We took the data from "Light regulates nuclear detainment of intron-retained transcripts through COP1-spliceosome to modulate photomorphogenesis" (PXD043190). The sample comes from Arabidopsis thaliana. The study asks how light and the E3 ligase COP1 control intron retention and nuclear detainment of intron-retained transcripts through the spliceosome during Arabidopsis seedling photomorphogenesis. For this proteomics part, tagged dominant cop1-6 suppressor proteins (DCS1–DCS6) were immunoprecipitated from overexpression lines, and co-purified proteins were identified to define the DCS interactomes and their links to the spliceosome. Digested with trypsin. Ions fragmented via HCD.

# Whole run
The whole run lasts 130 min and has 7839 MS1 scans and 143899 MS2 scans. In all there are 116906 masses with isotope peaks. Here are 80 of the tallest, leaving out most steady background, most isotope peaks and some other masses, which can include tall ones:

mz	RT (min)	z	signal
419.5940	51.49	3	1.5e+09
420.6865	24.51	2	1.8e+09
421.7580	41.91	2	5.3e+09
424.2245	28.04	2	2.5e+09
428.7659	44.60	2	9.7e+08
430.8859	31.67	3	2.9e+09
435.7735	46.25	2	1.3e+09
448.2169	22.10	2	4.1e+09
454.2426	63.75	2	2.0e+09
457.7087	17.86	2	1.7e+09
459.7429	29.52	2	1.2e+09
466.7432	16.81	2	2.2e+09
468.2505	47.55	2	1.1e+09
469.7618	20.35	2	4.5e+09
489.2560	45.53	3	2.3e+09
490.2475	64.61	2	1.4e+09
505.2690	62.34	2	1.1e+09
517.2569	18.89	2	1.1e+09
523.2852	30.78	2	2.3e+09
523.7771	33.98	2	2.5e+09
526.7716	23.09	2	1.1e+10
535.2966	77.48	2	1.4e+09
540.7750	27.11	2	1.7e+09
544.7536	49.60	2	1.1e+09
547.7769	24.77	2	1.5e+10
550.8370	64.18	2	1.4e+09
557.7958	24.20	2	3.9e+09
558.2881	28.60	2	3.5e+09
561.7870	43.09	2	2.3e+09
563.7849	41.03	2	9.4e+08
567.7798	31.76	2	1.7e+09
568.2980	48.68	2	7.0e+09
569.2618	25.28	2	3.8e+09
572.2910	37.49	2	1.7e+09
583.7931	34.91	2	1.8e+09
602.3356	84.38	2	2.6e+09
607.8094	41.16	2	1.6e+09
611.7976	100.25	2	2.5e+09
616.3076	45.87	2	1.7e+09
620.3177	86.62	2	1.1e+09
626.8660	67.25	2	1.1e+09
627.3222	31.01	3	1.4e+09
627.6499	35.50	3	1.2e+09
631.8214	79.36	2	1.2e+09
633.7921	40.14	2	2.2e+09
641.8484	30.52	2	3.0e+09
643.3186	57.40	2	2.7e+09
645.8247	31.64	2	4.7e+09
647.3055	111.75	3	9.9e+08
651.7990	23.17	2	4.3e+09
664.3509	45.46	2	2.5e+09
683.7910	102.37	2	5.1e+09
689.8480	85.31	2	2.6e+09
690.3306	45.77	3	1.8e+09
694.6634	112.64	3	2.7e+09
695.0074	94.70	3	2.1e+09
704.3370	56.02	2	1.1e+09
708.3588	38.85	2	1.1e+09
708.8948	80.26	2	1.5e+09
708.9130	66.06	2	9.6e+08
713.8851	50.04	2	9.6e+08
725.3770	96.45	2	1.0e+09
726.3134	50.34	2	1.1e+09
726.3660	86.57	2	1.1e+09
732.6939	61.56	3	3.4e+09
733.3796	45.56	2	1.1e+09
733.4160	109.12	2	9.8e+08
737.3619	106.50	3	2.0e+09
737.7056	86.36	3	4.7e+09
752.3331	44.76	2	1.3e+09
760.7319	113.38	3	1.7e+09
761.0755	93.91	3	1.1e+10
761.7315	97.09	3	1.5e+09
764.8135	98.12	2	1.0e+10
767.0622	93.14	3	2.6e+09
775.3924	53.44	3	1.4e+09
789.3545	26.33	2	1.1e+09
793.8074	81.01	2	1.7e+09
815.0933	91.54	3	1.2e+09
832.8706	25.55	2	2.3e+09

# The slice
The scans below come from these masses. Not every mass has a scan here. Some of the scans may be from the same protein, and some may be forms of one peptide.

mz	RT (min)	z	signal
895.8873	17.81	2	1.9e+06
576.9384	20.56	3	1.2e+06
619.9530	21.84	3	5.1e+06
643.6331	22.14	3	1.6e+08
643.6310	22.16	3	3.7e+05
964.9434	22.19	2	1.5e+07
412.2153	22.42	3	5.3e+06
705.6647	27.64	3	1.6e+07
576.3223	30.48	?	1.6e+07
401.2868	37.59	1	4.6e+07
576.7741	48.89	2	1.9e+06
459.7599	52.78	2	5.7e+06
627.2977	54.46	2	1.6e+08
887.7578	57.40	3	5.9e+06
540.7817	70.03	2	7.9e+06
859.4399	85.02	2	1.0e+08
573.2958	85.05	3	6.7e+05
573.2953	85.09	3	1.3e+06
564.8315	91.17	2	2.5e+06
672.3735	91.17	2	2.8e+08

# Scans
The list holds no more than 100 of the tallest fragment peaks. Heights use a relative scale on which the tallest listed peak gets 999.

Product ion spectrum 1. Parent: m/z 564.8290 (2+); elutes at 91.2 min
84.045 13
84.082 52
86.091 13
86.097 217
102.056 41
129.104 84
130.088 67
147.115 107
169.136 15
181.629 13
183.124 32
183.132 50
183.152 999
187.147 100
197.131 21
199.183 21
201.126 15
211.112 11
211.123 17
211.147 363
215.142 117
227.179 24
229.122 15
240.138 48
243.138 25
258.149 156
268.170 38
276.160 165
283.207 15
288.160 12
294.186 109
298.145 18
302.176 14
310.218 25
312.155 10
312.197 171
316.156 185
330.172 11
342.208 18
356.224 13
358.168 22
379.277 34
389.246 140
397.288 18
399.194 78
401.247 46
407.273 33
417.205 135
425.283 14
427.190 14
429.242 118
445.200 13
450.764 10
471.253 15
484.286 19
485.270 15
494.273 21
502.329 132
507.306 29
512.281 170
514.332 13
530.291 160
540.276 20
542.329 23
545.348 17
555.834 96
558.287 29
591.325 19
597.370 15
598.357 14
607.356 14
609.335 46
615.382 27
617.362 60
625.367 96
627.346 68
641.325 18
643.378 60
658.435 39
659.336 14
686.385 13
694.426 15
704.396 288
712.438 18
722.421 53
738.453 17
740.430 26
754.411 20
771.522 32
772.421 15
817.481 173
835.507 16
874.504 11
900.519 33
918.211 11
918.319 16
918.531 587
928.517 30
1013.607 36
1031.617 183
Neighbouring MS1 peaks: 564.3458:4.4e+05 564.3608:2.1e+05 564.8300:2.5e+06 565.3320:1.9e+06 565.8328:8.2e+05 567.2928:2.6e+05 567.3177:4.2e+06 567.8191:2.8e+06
Fragment ions: {"a2": 183.152, "y8": 918.531, "b2": 211.147, "y6": 704.396, "imm(L/I)": 86.097, "ISD internal": 316.156, "y9": 1031.617, "y7": 817.481, "b3": 312.197, "y2": 276.160, "y2-H2O": 258.149, "y3": 389.246, "TISD internal": 417.205, "y4": 502.329, "ISDL internal": 429.242, "LT internal": 215.142, "b3-H2O": 294.186, "y1": 147.115, "LT-CO internal": 187.147, "parent-H2O++": 555.834, "y1-H2O": 129.104, "b6": 627.346, "y1-NH3": 130.088, "y5": 617.362, "b7-H2O": 722.421, "imm(K-NH3)": 84.082, "b6-H2O": 609.335, "imm(E)": 102.056, "y9-H2O": 1013.607, "b4-H2O": 407.273, "y8-H2O": 900.519, "y9-H2O++": 507.306, "b7": 740.430, "IE internal": 243.138, "LI internal": 227.179, "LT-H2O internal": 197.131, "LI-CO internal": 199.183, "ISD-H2O internal": 298.145, "DLI internal": 342.208, "a7": 712.438, "a4": 397.288, "b8-H2O": 835.507, "IS internal": 201.126, "DL internal": 229.122, "DLIE internal": 471.253, "b4": 425.283, "TIS internal": 302.176, "imm(E-H2O)": 84.045, "LIE internal": 356.224, "y6-H2O": 686.385, "y8-H2O++": 450.764}
Leading candidate: PLTISDLIEK, 99%

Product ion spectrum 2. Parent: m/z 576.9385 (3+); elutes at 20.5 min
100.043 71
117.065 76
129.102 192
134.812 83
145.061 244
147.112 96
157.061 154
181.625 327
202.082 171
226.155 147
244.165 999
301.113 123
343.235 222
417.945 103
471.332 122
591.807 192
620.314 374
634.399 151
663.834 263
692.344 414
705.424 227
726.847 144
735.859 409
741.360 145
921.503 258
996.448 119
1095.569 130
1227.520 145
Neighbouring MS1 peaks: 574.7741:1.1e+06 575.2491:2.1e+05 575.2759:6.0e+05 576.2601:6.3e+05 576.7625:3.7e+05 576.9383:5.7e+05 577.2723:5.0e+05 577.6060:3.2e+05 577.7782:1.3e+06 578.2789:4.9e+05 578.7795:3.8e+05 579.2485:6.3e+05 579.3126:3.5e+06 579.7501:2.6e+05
Fragment ions: {"y2": 244.165, "y14++": 692.344, "y15++": 735.859, "y12++": 620.314, "y13++": 663.834, "y8": 921.503, "b2": 145.061, "y6": 705.424, "y3": 343.235, "y1-H2O": 129.102, "y11++": 591.807, "SN internal": 202.082, "y5": 634.399, "y2-H2O": 226.155, "y15-H2O++": 726.847, "y10": 1095.569, "y4": 471.332, "y1": 147.112, "a2": 117.065}
Leading candidate: GSNSGSGSSSSEAYKVPK, 99%

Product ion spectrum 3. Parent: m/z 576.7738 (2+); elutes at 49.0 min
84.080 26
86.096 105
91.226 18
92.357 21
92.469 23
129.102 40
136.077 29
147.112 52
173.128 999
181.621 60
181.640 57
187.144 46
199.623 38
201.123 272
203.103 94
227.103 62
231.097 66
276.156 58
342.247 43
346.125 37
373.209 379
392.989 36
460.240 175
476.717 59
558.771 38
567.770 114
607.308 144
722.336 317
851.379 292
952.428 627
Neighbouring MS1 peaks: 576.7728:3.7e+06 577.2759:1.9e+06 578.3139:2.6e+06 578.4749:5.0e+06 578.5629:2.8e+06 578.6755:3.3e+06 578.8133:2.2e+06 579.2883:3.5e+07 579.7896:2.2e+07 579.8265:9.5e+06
Fragment ions: {"a2": 173.128, "y8": 952.428, "y3": 373.209, "y6": 722.336, "y7": 851.379, "b2": 201.123, "y4": 460.240, "y5": 607.308, "parent-H2O++": 567.770, "imm(L/I)": 86.096, "TE-CO internal": 203.103, "TE internal": 231.097, "PE internal": 227.103, "y8++": 476.717, "y2": 276.156, "y1": 147.112, "y1-H2O": 129.102, "TED internal": 346.125, "imm(K-NH3)": 84.080}
Leading candidate: SLTEDFSPEK, 99%

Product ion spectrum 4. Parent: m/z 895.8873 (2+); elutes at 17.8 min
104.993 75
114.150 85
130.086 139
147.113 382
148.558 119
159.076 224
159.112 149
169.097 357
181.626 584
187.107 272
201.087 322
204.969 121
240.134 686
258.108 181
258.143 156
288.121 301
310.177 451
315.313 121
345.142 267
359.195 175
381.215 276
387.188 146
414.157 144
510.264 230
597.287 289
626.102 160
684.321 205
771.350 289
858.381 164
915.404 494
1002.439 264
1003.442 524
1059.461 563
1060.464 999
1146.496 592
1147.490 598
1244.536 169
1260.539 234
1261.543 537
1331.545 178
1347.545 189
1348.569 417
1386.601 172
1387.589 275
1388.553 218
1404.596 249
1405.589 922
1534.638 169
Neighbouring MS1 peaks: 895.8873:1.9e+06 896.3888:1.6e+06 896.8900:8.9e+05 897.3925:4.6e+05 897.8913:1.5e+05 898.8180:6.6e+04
Fragment ions: {"b3-H2O": 240.134, "y12 isotope": 1147.490, "y12": 1146.496, "y11": 1059.461, "y9": 915.404, "y2": 310.177, "y1": 147.113, "b2-H2O": 169.097, "AE internal": 201.087, "SAE internal": 288.121, "y7": 771.350, "y5": 597.287, "y3": 381.215, "b2": 187.107, "SAEG internal": 345.142, "y10": 1002.439, "y15": 1404.596, "y13": 1260.539, "y4": 510.264, "SA internal": 159.076, "y6": 684.321, "y14": 1347.545, "AEG internal": 258.108, "a4": 359.195, "y15-H2O": 1386.601, "y8": 858.381, "b3": 258.143, "a2": 159.112, "b4": 387.188, "y1-NH3": 130.086}
Leading candidate: VSAEGSNSGSGSSSSEAYK, 99%

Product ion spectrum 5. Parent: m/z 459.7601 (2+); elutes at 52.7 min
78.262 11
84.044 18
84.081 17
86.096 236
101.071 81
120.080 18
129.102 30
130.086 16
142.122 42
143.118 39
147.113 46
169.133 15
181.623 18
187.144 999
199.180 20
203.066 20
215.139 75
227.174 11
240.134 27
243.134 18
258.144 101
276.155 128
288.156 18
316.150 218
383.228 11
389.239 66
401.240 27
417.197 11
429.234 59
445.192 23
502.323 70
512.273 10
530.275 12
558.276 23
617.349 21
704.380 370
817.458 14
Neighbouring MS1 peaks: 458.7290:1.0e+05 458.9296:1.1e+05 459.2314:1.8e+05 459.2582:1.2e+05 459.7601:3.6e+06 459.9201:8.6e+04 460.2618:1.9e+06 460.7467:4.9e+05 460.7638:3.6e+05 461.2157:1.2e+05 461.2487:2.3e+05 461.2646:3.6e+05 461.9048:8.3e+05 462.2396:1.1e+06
Against scan 1, this peptide measures about 210.14 Da lighter. The peaks in common include scan 1's y1, y2, y3, y4, y5 and y6. Moved by the same mass: that scan's b4 to 215.139 (b2 here), b6 to 417.197 (b4 here).
Fragment ions: {"a2": 187.144, "y6": 704.380, "imm(L/I)": 86.096, "ISD internal": 316.150, "y2": 276.155, "y2-H2O": 258.144, "b2": 215.139, "y4": 502.323, "y3": 389.239, "ISDL internal": 429.234, "y1": 147.113, "y1-H2O": 129.102, "y5": 617.349, "SD internal": 203.066, "LI-CO internal": 199.180, "IE internal": 243.134, "imm(E-H2O)": 84.044, "imm(K-NH3)": 84.081, "y1-NH3": 130.086, "y7": 817.458, "LI internal": 227.174, "b4": 417.197, "b5-H2O": 512.273}
Leading candidate: TISDLIEK, 99%

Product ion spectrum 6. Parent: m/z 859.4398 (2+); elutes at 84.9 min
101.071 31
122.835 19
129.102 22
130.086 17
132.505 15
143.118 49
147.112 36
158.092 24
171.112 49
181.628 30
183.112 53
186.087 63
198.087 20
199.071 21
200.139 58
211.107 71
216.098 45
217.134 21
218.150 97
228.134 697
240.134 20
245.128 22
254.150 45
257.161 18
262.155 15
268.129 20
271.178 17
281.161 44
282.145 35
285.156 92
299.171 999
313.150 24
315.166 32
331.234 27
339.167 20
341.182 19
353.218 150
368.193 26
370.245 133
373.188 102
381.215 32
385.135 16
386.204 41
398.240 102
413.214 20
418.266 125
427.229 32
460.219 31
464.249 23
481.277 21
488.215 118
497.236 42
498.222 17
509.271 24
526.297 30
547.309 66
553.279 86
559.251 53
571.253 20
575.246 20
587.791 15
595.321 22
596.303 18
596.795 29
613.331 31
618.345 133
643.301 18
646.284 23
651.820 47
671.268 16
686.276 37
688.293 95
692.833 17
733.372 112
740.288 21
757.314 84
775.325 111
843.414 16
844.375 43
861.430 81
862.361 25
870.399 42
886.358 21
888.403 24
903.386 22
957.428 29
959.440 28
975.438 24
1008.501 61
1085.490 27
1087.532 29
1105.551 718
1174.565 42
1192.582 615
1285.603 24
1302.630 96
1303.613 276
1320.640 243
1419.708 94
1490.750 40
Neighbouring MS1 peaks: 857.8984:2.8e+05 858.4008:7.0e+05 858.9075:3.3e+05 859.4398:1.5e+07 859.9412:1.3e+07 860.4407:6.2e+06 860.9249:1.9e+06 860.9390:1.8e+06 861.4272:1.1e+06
Fragment ions: {"b3": 299.171, "y10": 1105.551, "b2": 228.134, "y11": 1192.582, "y12-NH3": 1303.613, "y12": 1320.640, "y6": 618.345, "a4": 370.245, "y4": 418.266, "PFQD internal": 488.215, "y7": 733.372, "PFQ internal": 373.188, "b4": 398.240, "y2": 218.150, "y12-H2O": 1302.630, "PFQDAE internal": 688.293, "y13": 1419.708, "NAV internal": 285.156, "y10++": 553.279, "y8": 861.430, "b2-NH3": 211.107, "y5": 547.309, "NA internal": 186.087, "y9": 1008.501, "a2": 200.139, "PFQDA internal": 559.251, "AV internal": 171.112, "AV-CO internal": 143.118, "y12-H2O++": 651.820, "QS internal": 216.098, "b3-H2O": 281.161, "y11-H2O": 1174.565, "AVQS internal": 386.204, "y14": 1490.750, "y1": 147.112, "b3-NH3": 282.145, "VQS internal": 315.166, "b4-NH3": 381.215, "imm(Q)": 101.071, "QSPF internal": 460.219, "b6": 613.331, "b5": 526.297, "y11++": 596.795, "y10-H2O": 1087.532, "y3": 331.234, "b5-NH3": 509.271, "QSP internal": 313.150, "NA-CO internal": 158.092, "b6-H2O": 595.321, "y1-H2O": 129.102, "PF internal": 245.128, "PF-CO internal": 217.134, "NAVQ internal": 413.214, "QS-H2O internal": 198.087, "b6-NH3": 596.303, "y1-NH3": 130.086, "a3": 271.178, "y8-H2O": 843.414, "y11-H2O++": 587.791}
Leading candidate: LNAVQSPFQDAESIAK, 99%

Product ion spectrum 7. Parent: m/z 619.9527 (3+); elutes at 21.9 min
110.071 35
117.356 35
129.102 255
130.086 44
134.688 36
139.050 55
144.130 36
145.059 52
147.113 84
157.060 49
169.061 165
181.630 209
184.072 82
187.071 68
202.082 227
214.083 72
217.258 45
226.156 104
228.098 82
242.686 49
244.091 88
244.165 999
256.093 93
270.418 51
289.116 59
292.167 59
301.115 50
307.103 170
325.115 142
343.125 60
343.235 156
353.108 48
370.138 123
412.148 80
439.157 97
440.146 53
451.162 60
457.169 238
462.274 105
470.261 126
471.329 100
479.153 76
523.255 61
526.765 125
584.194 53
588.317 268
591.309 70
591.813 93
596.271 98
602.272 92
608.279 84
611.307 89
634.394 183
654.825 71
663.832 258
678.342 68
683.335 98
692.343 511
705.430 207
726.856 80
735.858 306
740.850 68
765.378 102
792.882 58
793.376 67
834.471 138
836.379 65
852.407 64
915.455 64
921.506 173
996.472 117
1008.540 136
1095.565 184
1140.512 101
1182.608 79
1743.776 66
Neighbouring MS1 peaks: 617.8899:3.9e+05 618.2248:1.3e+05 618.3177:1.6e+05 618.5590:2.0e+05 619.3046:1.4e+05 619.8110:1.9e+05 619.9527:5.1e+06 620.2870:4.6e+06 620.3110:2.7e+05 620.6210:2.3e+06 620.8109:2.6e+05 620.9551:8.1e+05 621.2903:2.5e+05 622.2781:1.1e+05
Against scan 2, this peptide measures about 129.04 Da heavier. Shared peaks include that scan's y4, y5, y6, y8, y10, y13++, y14++ and y15++.
Fragment ions: {"y2": 244.165, "y14++": 692.343, "y15++": 735.858, "y13++": 663.832, "y1-H2O": 129.102, "b5-H2O": 457.169, "SN internal": 202.082, "y6": 705.430, "y10": 1095.565, "y5": 634.394, "y8": 921.506, "b2-H2O": 169.061, "y3": 343.235, "y7": 834.471, "y9": 1008.540, "b4-H2O": 370.138, "AYKV internal": 462.274, "y2-H2O": 226.156, "y4": 471.329, "y14-H2O++": 683.335, "b3-H2O": 256.093, "y12-H2O++": 611.307, "y1": 147.113, "SN-H2O internal": 184.072, "y15-H2O++": 726.856, "y11": 1182.608, "y13-H2O++": 654.825, "b2": 187.071, "y16++ isotope": 793.376, "SNS internal": 289.116, "YK internal": 292.167, "y16++": 792.882, "y1-NH3": 130.086}
Leading candidate: EGSNSGSGSSSSEAYKVPK, 99%

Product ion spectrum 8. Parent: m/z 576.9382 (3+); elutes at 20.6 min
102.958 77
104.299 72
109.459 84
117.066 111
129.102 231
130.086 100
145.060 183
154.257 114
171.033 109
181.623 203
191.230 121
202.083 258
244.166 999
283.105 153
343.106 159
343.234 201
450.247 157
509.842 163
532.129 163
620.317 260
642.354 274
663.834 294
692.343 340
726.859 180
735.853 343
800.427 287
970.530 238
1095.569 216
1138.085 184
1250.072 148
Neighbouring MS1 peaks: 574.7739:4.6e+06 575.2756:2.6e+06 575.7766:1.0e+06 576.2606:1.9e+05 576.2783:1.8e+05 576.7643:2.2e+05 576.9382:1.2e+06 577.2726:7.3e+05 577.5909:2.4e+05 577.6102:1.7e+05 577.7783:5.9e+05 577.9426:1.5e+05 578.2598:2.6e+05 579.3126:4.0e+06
The same precursor as scan 2 and at about the same time. Recurring here: that scan's b2, y2, y3, y10, y12++, y13++, y14++ and y15++.
Fragment ions: {"y2": 244.166, "y15++": 735.853, "y14++": 692.343, "y13++": 663.834, "y12++": 620.317, "SN internal": 202.083, "y1-H2O": 129.102, "y10": 1095.569, "y3": 343.234, "b2": 145.060, "y15-H2O++": 726.859, "a2": 117.066, "y1-NH3": 130.086}
Leading candidate: GSNSGSGSSSSEAYKVPK, 90%

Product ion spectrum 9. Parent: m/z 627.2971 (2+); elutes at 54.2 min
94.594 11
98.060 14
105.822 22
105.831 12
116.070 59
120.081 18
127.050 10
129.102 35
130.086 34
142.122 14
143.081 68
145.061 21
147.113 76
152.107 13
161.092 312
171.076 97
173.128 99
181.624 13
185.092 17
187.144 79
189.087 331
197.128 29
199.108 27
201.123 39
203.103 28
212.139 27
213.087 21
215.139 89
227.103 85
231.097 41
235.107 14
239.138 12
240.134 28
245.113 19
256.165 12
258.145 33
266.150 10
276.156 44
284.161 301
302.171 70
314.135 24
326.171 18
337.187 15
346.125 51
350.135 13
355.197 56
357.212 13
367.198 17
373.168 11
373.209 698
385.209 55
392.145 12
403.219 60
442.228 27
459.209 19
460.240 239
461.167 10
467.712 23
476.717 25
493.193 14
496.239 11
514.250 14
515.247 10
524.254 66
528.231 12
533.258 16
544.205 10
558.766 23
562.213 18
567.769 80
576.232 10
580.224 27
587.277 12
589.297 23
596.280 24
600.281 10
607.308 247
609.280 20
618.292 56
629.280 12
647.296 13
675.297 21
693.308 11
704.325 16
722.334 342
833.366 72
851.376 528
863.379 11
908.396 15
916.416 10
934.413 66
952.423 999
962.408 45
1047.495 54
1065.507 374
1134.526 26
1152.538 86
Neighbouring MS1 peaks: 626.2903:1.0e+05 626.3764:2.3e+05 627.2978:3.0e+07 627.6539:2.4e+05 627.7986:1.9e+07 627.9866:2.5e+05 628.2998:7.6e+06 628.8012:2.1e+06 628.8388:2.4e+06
Against scan 3, the neutral mass is about 101.05 Da heavier. Shared peaks include that scan's y2, y3, y4, y5, y6, y7, y8 and y8++. Moved by the same mass: scan 3's b2 to 302.171 (b3 here).
Fragment ions: {"y8": 952.423, "y3": 373.209, "y7": 851.376, "y9": 1065.507, "y6": 722.334, "b2": 189.087, "a2": 161.092, "b3-H2O": 284.161, "y5": 607.308, "y4": 460.240, "SL-CO internal": 173.128, "b2-H2O": 171.076, "LT internal": 215.139, "y10": 1152.538, "PE internal": 227.103, "y10-H2O++": 567.769, "LT-CO internal": 187.144, "y1": 147.113, "y7-H2O": 833.366, "b3": 302.171, "y9-H2O++": 524.254, "y8-H2O": 934.413, "b4": 403.219, "y3-H2O": 355.197, "parent-H2O++": 618.292, "b4-H2O": 385.209, "y9-H2O": 1047.495, "TED internal": 346.125, "y2": 276.156, "TE internal": 231.097, "SL internal": 201.123, "y1-H2O": 129.102, "y1-NH3": 130.086, "y2-H2O": 258.145, "LT-H2O internal": 197.128, "TE-CO internal": 203.103, "y4-H2O": 442.228, "PE-CO internal": 199.108, "y10-H2O": 1134.526, "y8++": 476.717, "SPE internal": 314.135, "y8-H2O++": 467.712, "y5-H2O": 589.297, "TE-H2O internal": 213.087, "LTED internal": 459.209, "imm(F)": 120.081, "SP internal": 185.092, "y6-H2O": 704.325, "y9++": 533.258, "b5-H2O": 514.250, "FS internal": 235.107, "TEDF internal": 493.193, "DFS internal": 350.135, "EDF internal": 392.145, "b6-H2O": 629.280, "b8-H2O": 863.379}
Leading candidate: TSLTEDFSPEK, 99%

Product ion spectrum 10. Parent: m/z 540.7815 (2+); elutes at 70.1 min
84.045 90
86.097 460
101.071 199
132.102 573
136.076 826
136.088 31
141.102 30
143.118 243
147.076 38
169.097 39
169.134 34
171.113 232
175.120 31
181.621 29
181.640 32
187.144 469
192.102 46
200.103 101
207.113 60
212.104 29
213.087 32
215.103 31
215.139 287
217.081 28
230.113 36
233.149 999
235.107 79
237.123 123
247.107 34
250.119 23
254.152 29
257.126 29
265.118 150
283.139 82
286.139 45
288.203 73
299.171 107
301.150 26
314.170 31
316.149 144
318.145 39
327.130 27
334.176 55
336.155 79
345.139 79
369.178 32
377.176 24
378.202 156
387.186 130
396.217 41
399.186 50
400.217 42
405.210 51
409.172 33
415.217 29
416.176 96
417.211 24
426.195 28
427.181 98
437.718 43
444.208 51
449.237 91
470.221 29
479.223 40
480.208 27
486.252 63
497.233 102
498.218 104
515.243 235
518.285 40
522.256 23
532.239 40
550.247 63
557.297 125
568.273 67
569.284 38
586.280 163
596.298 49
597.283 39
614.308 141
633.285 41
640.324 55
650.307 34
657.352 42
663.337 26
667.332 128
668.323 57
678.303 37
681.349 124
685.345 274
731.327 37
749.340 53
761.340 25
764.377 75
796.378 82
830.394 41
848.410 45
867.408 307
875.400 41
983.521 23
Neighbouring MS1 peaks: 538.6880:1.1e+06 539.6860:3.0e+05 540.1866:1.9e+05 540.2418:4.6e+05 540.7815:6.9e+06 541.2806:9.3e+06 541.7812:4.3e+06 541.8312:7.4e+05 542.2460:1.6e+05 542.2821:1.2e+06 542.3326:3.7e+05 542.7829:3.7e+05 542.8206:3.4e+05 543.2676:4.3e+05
Fragment ions: {"y2": 233.149, "imm(Y)": 136.076, "y1": 132.102, "imm(L/I)": 86.097, "y2-H2O": 215.139, "b7": 685.345, "a2": 143.118, "b5": 515.243, "b2": 171.113, "imm(Q)": 101.071, "y3-H2O": 378.202, "YT internal": 265.118, "TDV internal": 316.149, "b6": 614.308, "TDVA internal": 387.186, "b7-H2O": 667.332, "y6": 681.349, "YT-CO internal": 237.123, "b3": 299.171, "b5-NH3": 498.218, "b5-H2O": 497.233, "AQ internal": 200.103, "AQTD internal": 416.176, "y4-H2O": 449.237, "imm(Q-NH3)": 84.045, "AQT-H2O internal": 283.139, "AY internal": 235.107, "AYT internal": 336.155, "QTD internal": 345.139, "y7-H2O": 764.377, "AY-CO internal": 207.113, "b7-NH3": 668.323, "VAY internal": 334.176, "QTDV internal": 444.208, "b6-H2O": 596.298, "DVA internal": 286.139, "b8": 848.410, "b4": 400.217, "a7": 657.352, "y3": 396.217, "b8-H2O": 830.394, "AYT-H2O internal": 318.145, "b6-NH3": 597.283, "QT internal": 230.113, "YT-H2O internal": 247.107, "DV internal": 215.103, "QT-H2O internal": 212.104, "TD internal": 217.081, "QTD-H2O internal": 327.130, "AQT internal": 301.150, "y6-H2O": 663.337}
Leading candidate: VAQTDVAYTL, 99%

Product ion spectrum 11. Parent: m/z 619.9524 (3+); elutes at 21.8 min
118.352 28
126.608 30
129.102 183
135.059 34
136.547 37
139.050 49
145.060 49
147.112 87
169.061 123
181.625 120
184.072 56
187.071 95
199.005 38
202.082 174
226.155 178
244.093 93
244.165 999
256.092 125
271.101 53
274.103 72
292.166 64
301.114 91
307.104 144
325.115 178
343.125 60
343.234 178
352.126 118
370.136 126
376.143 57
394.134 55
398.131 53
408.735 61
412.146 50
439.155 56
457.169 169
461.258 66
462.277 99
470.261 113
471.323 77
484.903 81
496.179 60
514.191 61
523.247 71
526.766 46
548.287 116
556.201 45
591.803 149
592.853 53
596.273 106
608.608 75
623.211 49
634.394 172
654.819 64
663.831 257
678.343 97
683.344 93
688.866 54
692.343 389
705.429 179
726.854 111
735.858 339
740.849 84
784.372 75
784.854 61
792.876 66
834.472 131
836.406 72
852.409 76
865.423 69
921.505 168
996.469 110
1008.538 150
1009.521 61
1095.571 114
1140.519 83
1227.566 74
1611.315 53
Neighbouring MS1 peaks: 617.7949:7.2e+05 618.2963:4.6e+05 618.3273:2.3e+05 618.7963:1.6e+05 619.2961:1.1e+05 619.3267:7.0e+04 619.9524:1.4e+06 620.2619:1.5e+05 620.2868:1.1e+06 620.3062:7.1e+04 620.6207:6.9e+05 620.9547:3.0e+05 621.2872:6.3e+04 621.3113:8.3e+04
The same precursor as scan 7 and at about the same time. Shared peaks include that scan's y7, y8, y9, y10, y13++, y14++, y15++ and y16++.
Fragment ions: {"y2": 244.165, "y14++": 692.343, "y15++": 735.858, "y13++": 663.831, "y1-H2O": 129.102, "y6": 705.429, "y2-H2O": 226.155, "y3": 343.234, "SN internal": 202.082, "y5": 634.394, "b5-H2O": 457.169, "y8": 921.505, "y9": 1008.538, "y11++": 591.803, "y7": 834.472, "b4-H2O": 370.136, "b3-H2O": 256.092, "b2-H2O": 169.061, "y10++": 548.287, "y10": 1095.571, "y15-H2O++": 726.854, "b2": 187.071, "y14-H2O++": 683.344, "y1": 147.112, "y4": 471.323, "y16-NH3++": 784.372, "b3": 274.103, "y8++": 461.258, "y16++": 792.876, "y13-H2O++": 654.819, "YK internal": 292.166, "b6-H2O": 514.191, "y7-H2O++": 408.735, "SN-H2O internal": 184.072, "GS internal": 145.060}
Leading candidate: EGSNSGSGSSSSEAYKVPK, 99%

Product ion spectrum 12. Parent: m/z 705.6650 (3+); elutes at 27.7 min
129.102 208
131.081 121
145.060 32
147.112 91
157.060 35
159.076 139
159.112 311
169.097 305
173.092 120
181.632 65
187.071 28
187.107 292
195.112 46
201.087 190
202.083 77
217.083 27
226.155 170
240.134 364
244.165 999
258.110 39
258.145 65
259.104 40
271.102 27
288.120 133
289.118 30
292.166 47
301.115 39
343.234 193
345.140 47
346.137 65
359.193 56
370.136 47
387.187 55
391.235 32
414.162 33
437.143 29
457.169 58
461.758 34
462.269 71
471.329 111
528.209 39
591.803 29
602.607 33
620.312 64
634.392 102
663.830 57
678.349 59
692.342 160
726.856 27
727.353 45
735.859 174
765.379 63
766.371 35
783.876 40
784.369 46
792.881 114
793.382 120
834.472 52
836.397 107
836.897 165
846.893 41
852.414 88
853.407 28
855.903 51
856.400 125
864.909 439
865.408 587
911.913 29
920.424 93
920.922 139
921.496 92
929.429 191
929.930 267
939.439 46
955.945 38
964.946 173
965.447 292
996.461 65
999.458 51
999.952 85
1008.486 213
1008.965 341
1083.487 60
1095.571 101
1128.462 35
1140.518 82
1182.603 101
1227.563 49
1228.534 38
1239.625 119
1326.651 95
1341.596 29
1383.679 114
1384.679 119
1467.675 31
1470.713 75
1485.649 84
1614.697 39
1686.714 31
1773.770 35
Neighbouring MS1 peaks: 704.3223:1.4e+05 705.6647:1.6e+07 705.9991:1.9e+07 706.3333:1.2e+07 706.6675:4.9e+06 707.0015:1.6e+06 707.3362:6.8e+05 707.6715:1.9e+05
Compared with scan 7, the neutral mass is about 257.14 Da heavier. The peaks in common include scan 7's y7, y8, y10, y11, y13++, y14++, y15++ and y16++.
Fragment ions: {"y2": 244.165, "y18++ isotope": 865.408, "y18++": 864.909, "b3-H2O": 240.134, "a2": 159.112, "b2-H2O": 169.097, "b2": 187.107, "y20++ isotope": 965.447, "y19++ isotope": 929.930, "y1-H2O": 129.102, "y3": 343.234, "y19++": 929.429, "AE internal": 201.087, "y15++": 735.859, "y20++": 964.946, "y2-H2O": 226.155, "y17++ isotope": 836.897, "y14++": 692.342, "y19-NH3++": 920.922, "SA internal": 159.076, "SAE internal": 288.120, "y18-NH3++": 856.400, "SA-CO internal": 131.081, "y16++ isotope": 793.382, "AE-CO internal": 173.092, "y12": 1239.625, "y14 isotope": 1384.679, "y14": 1383.679, "y16++": 792.881, "y4": 471.329, "y17++": 836.397, "y5": 634.392, "y10": 1095.571, "y11": 1182.603, "y13": 1326.651, "y19-H2O++": 920.424, "y8": 921.496, "y1": 147.112, "y21-NH3++": 999.952, "SN internal": 202.083, "y15": 1470.713, "AYKV internal": 462.269, "GSNS internal": 346.137, "b3": 258.145, "y12++": 620.312, "y13++": 663.830, "a4": 359.193, "b4": 387.187, "y7": 834.472, "y21-H2O++": 999.458, "y18-H2O++": 855.903, "YK internal": 292.166, "SAEG internal": 345.140, "y16-NH3++": 784.369, "y15-NH3++": 727.353, "y16-H2O++": 783.876, "GSN internal": 259.104, "AEG internal": 258.110, "y20-H2O++": 955.945, "YKV internal": 391.235, "GS internal": 145.060, "y11++": 591.803, "EG internal": 187.071, "y15-H2O++": 726.856, "SE internal": 217.083}
Leading candidate: VSAEGSNSGSGSSSSEAYKVPK, 99%

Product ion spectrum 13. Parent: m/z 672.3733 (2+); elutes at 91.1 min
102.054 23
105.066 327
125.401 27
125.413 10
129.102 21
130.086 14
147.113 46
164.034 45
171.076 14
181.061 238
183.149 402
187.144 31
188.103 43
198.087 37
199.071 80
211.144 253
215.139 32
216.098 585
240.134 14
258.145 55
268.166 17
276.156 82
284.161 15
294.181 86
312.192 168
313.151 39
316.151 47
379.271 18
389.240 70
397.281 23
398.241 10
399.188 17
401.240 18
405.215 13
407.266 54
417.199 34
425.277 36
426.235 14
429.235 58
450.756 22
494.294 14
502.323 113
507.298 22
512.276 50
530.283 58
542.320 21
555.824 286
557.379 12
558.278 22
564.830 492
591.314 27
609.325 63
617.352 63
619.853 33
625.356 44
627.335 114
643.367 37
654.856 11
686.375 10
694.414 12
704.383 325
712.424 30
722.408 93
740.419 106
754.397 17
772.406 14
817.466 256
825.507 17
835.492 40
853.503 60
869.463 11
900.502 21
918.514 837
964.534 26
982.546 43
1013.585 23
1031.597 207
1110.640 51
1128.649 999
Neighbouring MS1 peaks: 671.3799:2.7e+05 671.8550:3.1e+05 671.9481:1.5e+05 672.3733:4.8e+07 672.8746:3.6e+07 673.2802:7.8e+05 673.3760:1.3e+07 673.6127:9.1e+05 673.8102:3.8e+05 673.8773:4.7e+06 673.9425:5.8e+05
Against scan 1, this peptide measures about 215.09 Da heavier. The two peak together, so the shorter may have broken off the longer in the ion source. Shared peaks include scan 1's y2, y3, y4, y5, y6, y7, y8 and y9. Shifted by that mass: scan 1's b2 to 426.235 (b4 here).
Fragment ions: {"y10": 1128.649, "y8": 918.514, "b2": 216.098, "y10++": 564.830, "PL-CO internal": 183.149, "y6": 704.383, "y10-H2O++": 555.824, "y7": 817.466, "PL internal": 211.144, "y9": 1031.597, "PLT internal": 312.192, "PLTISD internal": 627.335, "y4": 502.323, "PLT-H2O internal": 294.181, "y2": 276.156, "b2-NH3": 199.071, "y3": 389.240, "y5": 617.352, "ISDL internal": 429.235, "y2-H2O": 258.145, "y10-H2O": 1110.640, "ISD internal": 316.151, "y1": 147.113, "a2": 188.103, "b3": 313.151, "b2-H2O": 198.087, "PLTI internal": 425.277, "TISD internal": 417.199, "y11-H2O++": 619.853, "LT internal": 215.139, "LT-CO internal": 187.144, "y9-H2O": 1013.585, "imm(E)": 102.054, "y9-H2O++": 507.298, "y8-H2O++": 450.756, "y8-H2O": 900.502, "y1-H2O": 129.102, "b4": 426.235, "y1-NH3": 130.086, "a4": 398.241, "y6-H2O": 686.375}
Leading candidate: SQPLTISDLIEK, 99%

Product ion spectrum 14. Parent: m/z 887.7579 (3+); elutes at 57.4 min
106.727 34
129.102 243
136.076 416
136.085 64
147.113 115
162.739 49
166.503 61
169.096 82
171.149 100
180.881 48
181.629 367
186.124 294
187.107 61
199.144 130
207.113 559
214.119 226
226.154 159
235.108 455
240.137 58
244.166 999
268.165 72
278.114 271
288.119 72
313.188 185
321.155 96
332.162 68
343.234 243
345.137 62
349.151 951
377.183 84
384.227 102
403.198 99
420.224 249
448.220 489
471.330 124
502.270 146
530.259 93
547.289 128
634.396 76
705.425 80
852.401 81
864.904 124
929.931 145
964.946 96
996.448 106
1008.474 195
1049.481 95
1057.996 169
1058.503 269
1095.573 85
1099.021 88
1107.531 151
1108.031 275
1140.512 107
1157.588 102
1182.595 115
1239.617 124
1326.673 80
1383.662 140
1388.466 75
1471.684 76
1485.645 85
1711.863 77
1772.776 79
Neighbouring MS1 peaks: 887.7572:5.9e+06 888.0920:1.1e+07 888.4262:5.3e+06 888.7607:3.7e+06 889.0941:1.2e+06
Compared with scan 12, this peptide measures about 546.28 Da heavier. Shared peaks include scan 12's y4, y5, y10, y11, y12, y14, y18++ and y20++.
Fragment ions: {"y2": 244.166, "b3": 349.151, "a2": 207.113, "b4": 448.220, "b2": 235.108, "imm(Y)": 136.076, "NV-CO internal": 186.124, "y23++ isotope": 1108.031, "YN internal": 278.114, "y22++ isotope": 1058.503, "a4": 420.224, "y3": 343.234, "y1-H2O": 129.102, "NV internal": 214.119, "y21++": 1008.474, "NVV internal": 313.188, "y22++": 1057.996, "y2-H2O": 226.154, "y23++": 1107.531, "y14": 1383.662, "VV internal": 199.144, "b5": 547.289, "y18++": 864.904, "y12": 1239.617, "y4": 471.330, "y11": 1182.595, "y1": 147.113, "VV-CO internal": 171.149, "y20++": 964.946, "a3": 321.155, "y22-NH3++": 1049.481, "b5-NH3": 530.259, "y23-NH3++": 1099.021, "y10": 1095.573, "YNV internal": 377.183, "VS-H2O internal": 169.096, "y6": 705.425, "y5": 634.396, "SAE internal": 288.119, "VS internal": 187.107}
Leading candidate: AYNVVVSAEGSNSGSGSSSSEAYKVPK, 99%

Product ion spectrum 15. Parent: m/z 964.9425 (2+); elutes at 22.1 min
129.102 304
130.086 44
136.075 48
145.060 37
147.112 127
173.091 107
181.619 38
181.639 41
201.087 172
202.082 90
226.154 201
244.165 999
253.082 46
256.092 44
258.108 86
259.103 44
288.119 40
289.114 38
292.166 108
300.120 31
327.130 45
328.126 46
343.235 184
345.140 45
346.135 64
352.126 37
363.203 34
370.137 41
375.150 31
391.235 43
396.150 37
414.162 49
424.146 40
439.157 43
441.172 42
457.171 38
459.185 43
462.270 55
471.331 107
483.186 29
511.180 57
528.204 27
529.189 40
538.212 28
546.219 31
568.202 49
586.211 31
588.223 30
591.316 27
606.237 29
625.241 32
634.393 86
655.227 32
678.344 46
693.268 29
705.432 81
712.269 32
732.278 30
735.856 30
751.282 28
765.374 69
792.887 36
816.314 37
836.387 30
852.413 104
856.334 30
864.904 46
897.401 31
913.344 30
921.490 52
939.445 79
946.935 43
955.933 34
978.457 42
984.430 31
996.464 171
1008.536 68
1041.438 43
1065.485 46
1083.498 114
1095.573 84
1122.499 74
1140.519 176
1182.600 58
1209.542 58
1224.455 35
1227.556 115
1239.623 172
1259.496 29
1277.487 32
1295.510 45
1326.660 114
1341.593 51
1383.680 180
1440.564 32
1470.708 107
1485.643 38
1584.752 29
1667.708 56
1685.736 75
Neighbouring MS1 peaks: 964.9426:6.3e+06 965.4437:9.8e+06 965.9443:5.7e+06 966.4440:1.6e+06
Relative to scan 7, this peptide measures about 71.03 Da heavier. Shared peaks include that scan's y5, y6, y8, y9, y10, y11, y15++ and y16++. Shifted by that mass: that scan's b2 to 258.108 (b3 here).
Fragment ions: {"y2": 244.165, "y1-H2O": 129.102, "y2-H2O": 226.154, "y3": 343.235, "y14": 1383.680, "y12": 1239.623, "b2": 201.087, "y1": 147.112, "y13": 1326.660, "YK internal": 292.166, "y4": 471.331, "a2": 173.091, "y15": 1470.708, "SN internal": 202.082, "b3": 258.108, "y5": 634.393, "y10": 1095.573, "y6": 705.432, "b18": 1685.736, "y9": 1008.536, "GSNS internal": 346.135, "y11": 1182.600, "b18-H2O": 1667.708, "AYKV internal": 462.270, "y8": 921.490, "imm(Y)": 136.075, "y18++": 864.904, "b4-H2O": 327.130, "b4": 345.140, "b15": 1295.510, "GSN internal": 259.103, "y1-NH3": 130.086, "b5": 459.185, "YKV internal": 391.235, "b5-H2O": 441.172, "SEA internal": 288.119, "b6-NH3": 529.189, "SNS internal": 289.114, "b10-H2O": 816.314, "GS internal": 145.060, "y16++": 792.887, "b14": 1224.455, "parent-H2O++": 955.933, "AYK internal": 363.203, "b15-H2O": 1277.487, "b16-H2O": 1440.564, "b6": 546.219, "b7-NH3": 586.211, "SSEA internal": 375.150, "y17++": 836.387, "y15++": 735.856, "y16": 1584.752, "b6-H2O": 528.204}
Leading candidate: AEGSNSGSGSSSSEAYKVPK, 99%

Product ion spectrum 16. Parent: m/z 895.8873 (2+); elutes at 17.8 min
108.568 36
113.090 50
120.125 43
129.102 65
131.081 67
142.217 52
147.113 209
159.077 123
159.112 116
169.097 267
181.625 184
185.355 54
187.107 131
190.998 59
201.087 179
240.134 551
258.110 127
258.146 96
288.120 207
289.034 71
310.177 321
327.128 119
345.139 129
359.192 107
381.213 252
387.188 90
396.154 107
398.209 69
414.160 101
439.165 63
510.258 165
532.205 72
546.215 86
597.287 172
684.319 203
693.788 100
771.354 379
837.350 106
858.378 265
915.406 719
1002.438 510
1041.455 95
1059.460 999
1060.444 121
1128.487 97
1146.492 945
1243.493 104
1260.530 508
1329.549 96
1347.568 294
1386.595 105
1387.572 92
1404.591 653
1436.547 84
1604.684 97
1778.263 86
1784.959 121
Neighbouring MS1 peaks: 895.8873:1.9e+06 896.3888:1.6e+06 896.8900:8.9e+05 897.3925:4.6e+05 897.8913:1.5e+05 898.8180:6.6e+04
Same precursor as scan 4 and at about the same time. Recurring here: scan 4's y8, y9, y10, y11, y12, y13, y14 and y15.
Fragment ions: {"y11": 1059.460, "y12": 1146.492, "y9": 915.406, "y15": 1404.591, "b3-H2O": 240.134, "y10": 1002.438, "y13": 1260.530, "y7": 771.354, "y2": 310.177, "y14": 1347.568, "b2-H2O": 169.097, "y8": 858.378, "y3": 381.213, "y1": 147.113, "SAE internal": 288.120, "y6": 684.319, "AE internal": 201.087, "y5": 597.287, "y4": 510.258, "b2": 187.107, "SAEG internal": 345.139, "AEG internal": 258.110, "SA internal": 159.077, "a2": 159.112, "a4": 359.192, "y18-H2O++": 837.350, "y15-H2O++": 693.788, "y12-H2O": 1128.487, "y17": 1604.684, "b3": 258.146, "y14-H2O": 1329.549, "y11-H2O": 1041.455, "y15-NH3": 1387.572, "b4": 387.188, "SA-CO internal": 131.081, "y1-H2O": 129.102}
Leading candidate: VSAEGSNSGSGSSSSEAYK, 99%

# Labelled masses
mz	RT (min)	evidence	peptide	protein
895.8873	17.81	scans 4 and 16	VSAEGSNSGSGSSSSEAYK	PTAC16
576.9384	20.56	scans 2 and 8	GSNSGSGSSSSEAYKVPK	PTAC16
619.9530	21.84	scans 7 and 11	EGSNSGSGSSSSEAYKVPK	PTAC16
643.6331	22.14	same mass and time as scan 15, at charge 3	AEGSNSGSGSSSSEAYKVPK	PTAC16
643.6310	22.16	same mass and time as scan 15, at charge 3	AEGSNSGSGSSSSEAYKVPK	PTAC16
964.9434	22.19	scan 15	AEGSNSGSGSSSSEAYKVPK	PTAC16
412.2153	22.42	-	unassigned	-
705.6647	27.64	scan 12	VSAEGSNSGSGSSSSEAYKVPK	PTAC16
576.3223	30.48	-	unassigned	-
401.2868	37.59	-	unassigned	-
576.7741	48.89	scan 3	SLTEDFSPEK	PTAC16
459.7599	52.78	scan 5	TISDLIEK	PTAC16
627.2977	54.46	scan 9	TSLTEDFSPEK	PTAC16
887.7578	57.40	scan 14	AYNVVVSAEGSNSGSGSSSSEAYKVPK	PTAC16
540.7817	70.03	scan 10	VAQTDVAYTL	PTAC16
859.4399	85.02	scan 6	LNAVQSPFQDAESIAK	PTAC16
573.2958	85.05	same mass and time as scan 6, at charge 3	LNAVQSPFQDAESIAK	PTAC16
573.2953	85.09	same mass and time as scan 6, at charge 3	LNAVQSPFQDAESIAK	PTAC16
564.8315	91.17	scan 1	PLTISDLIEK	PTAC16
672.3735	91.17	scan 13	SQPLTISDLIEK	PTAC16

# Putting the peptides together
- Scans 1, 2, 3, 4, 5, 6, 7, 8, 9, 10, 11, 12, 13, 14, 15 and 16: 13 peptides of Protein PLASTID TRANSCRIPTIONALLY ACTIVE 16, chloroplastic (PTAC16, Q9STF2). These scans cover residues 149-164, 237-258 and 261-298 of its 510 residues.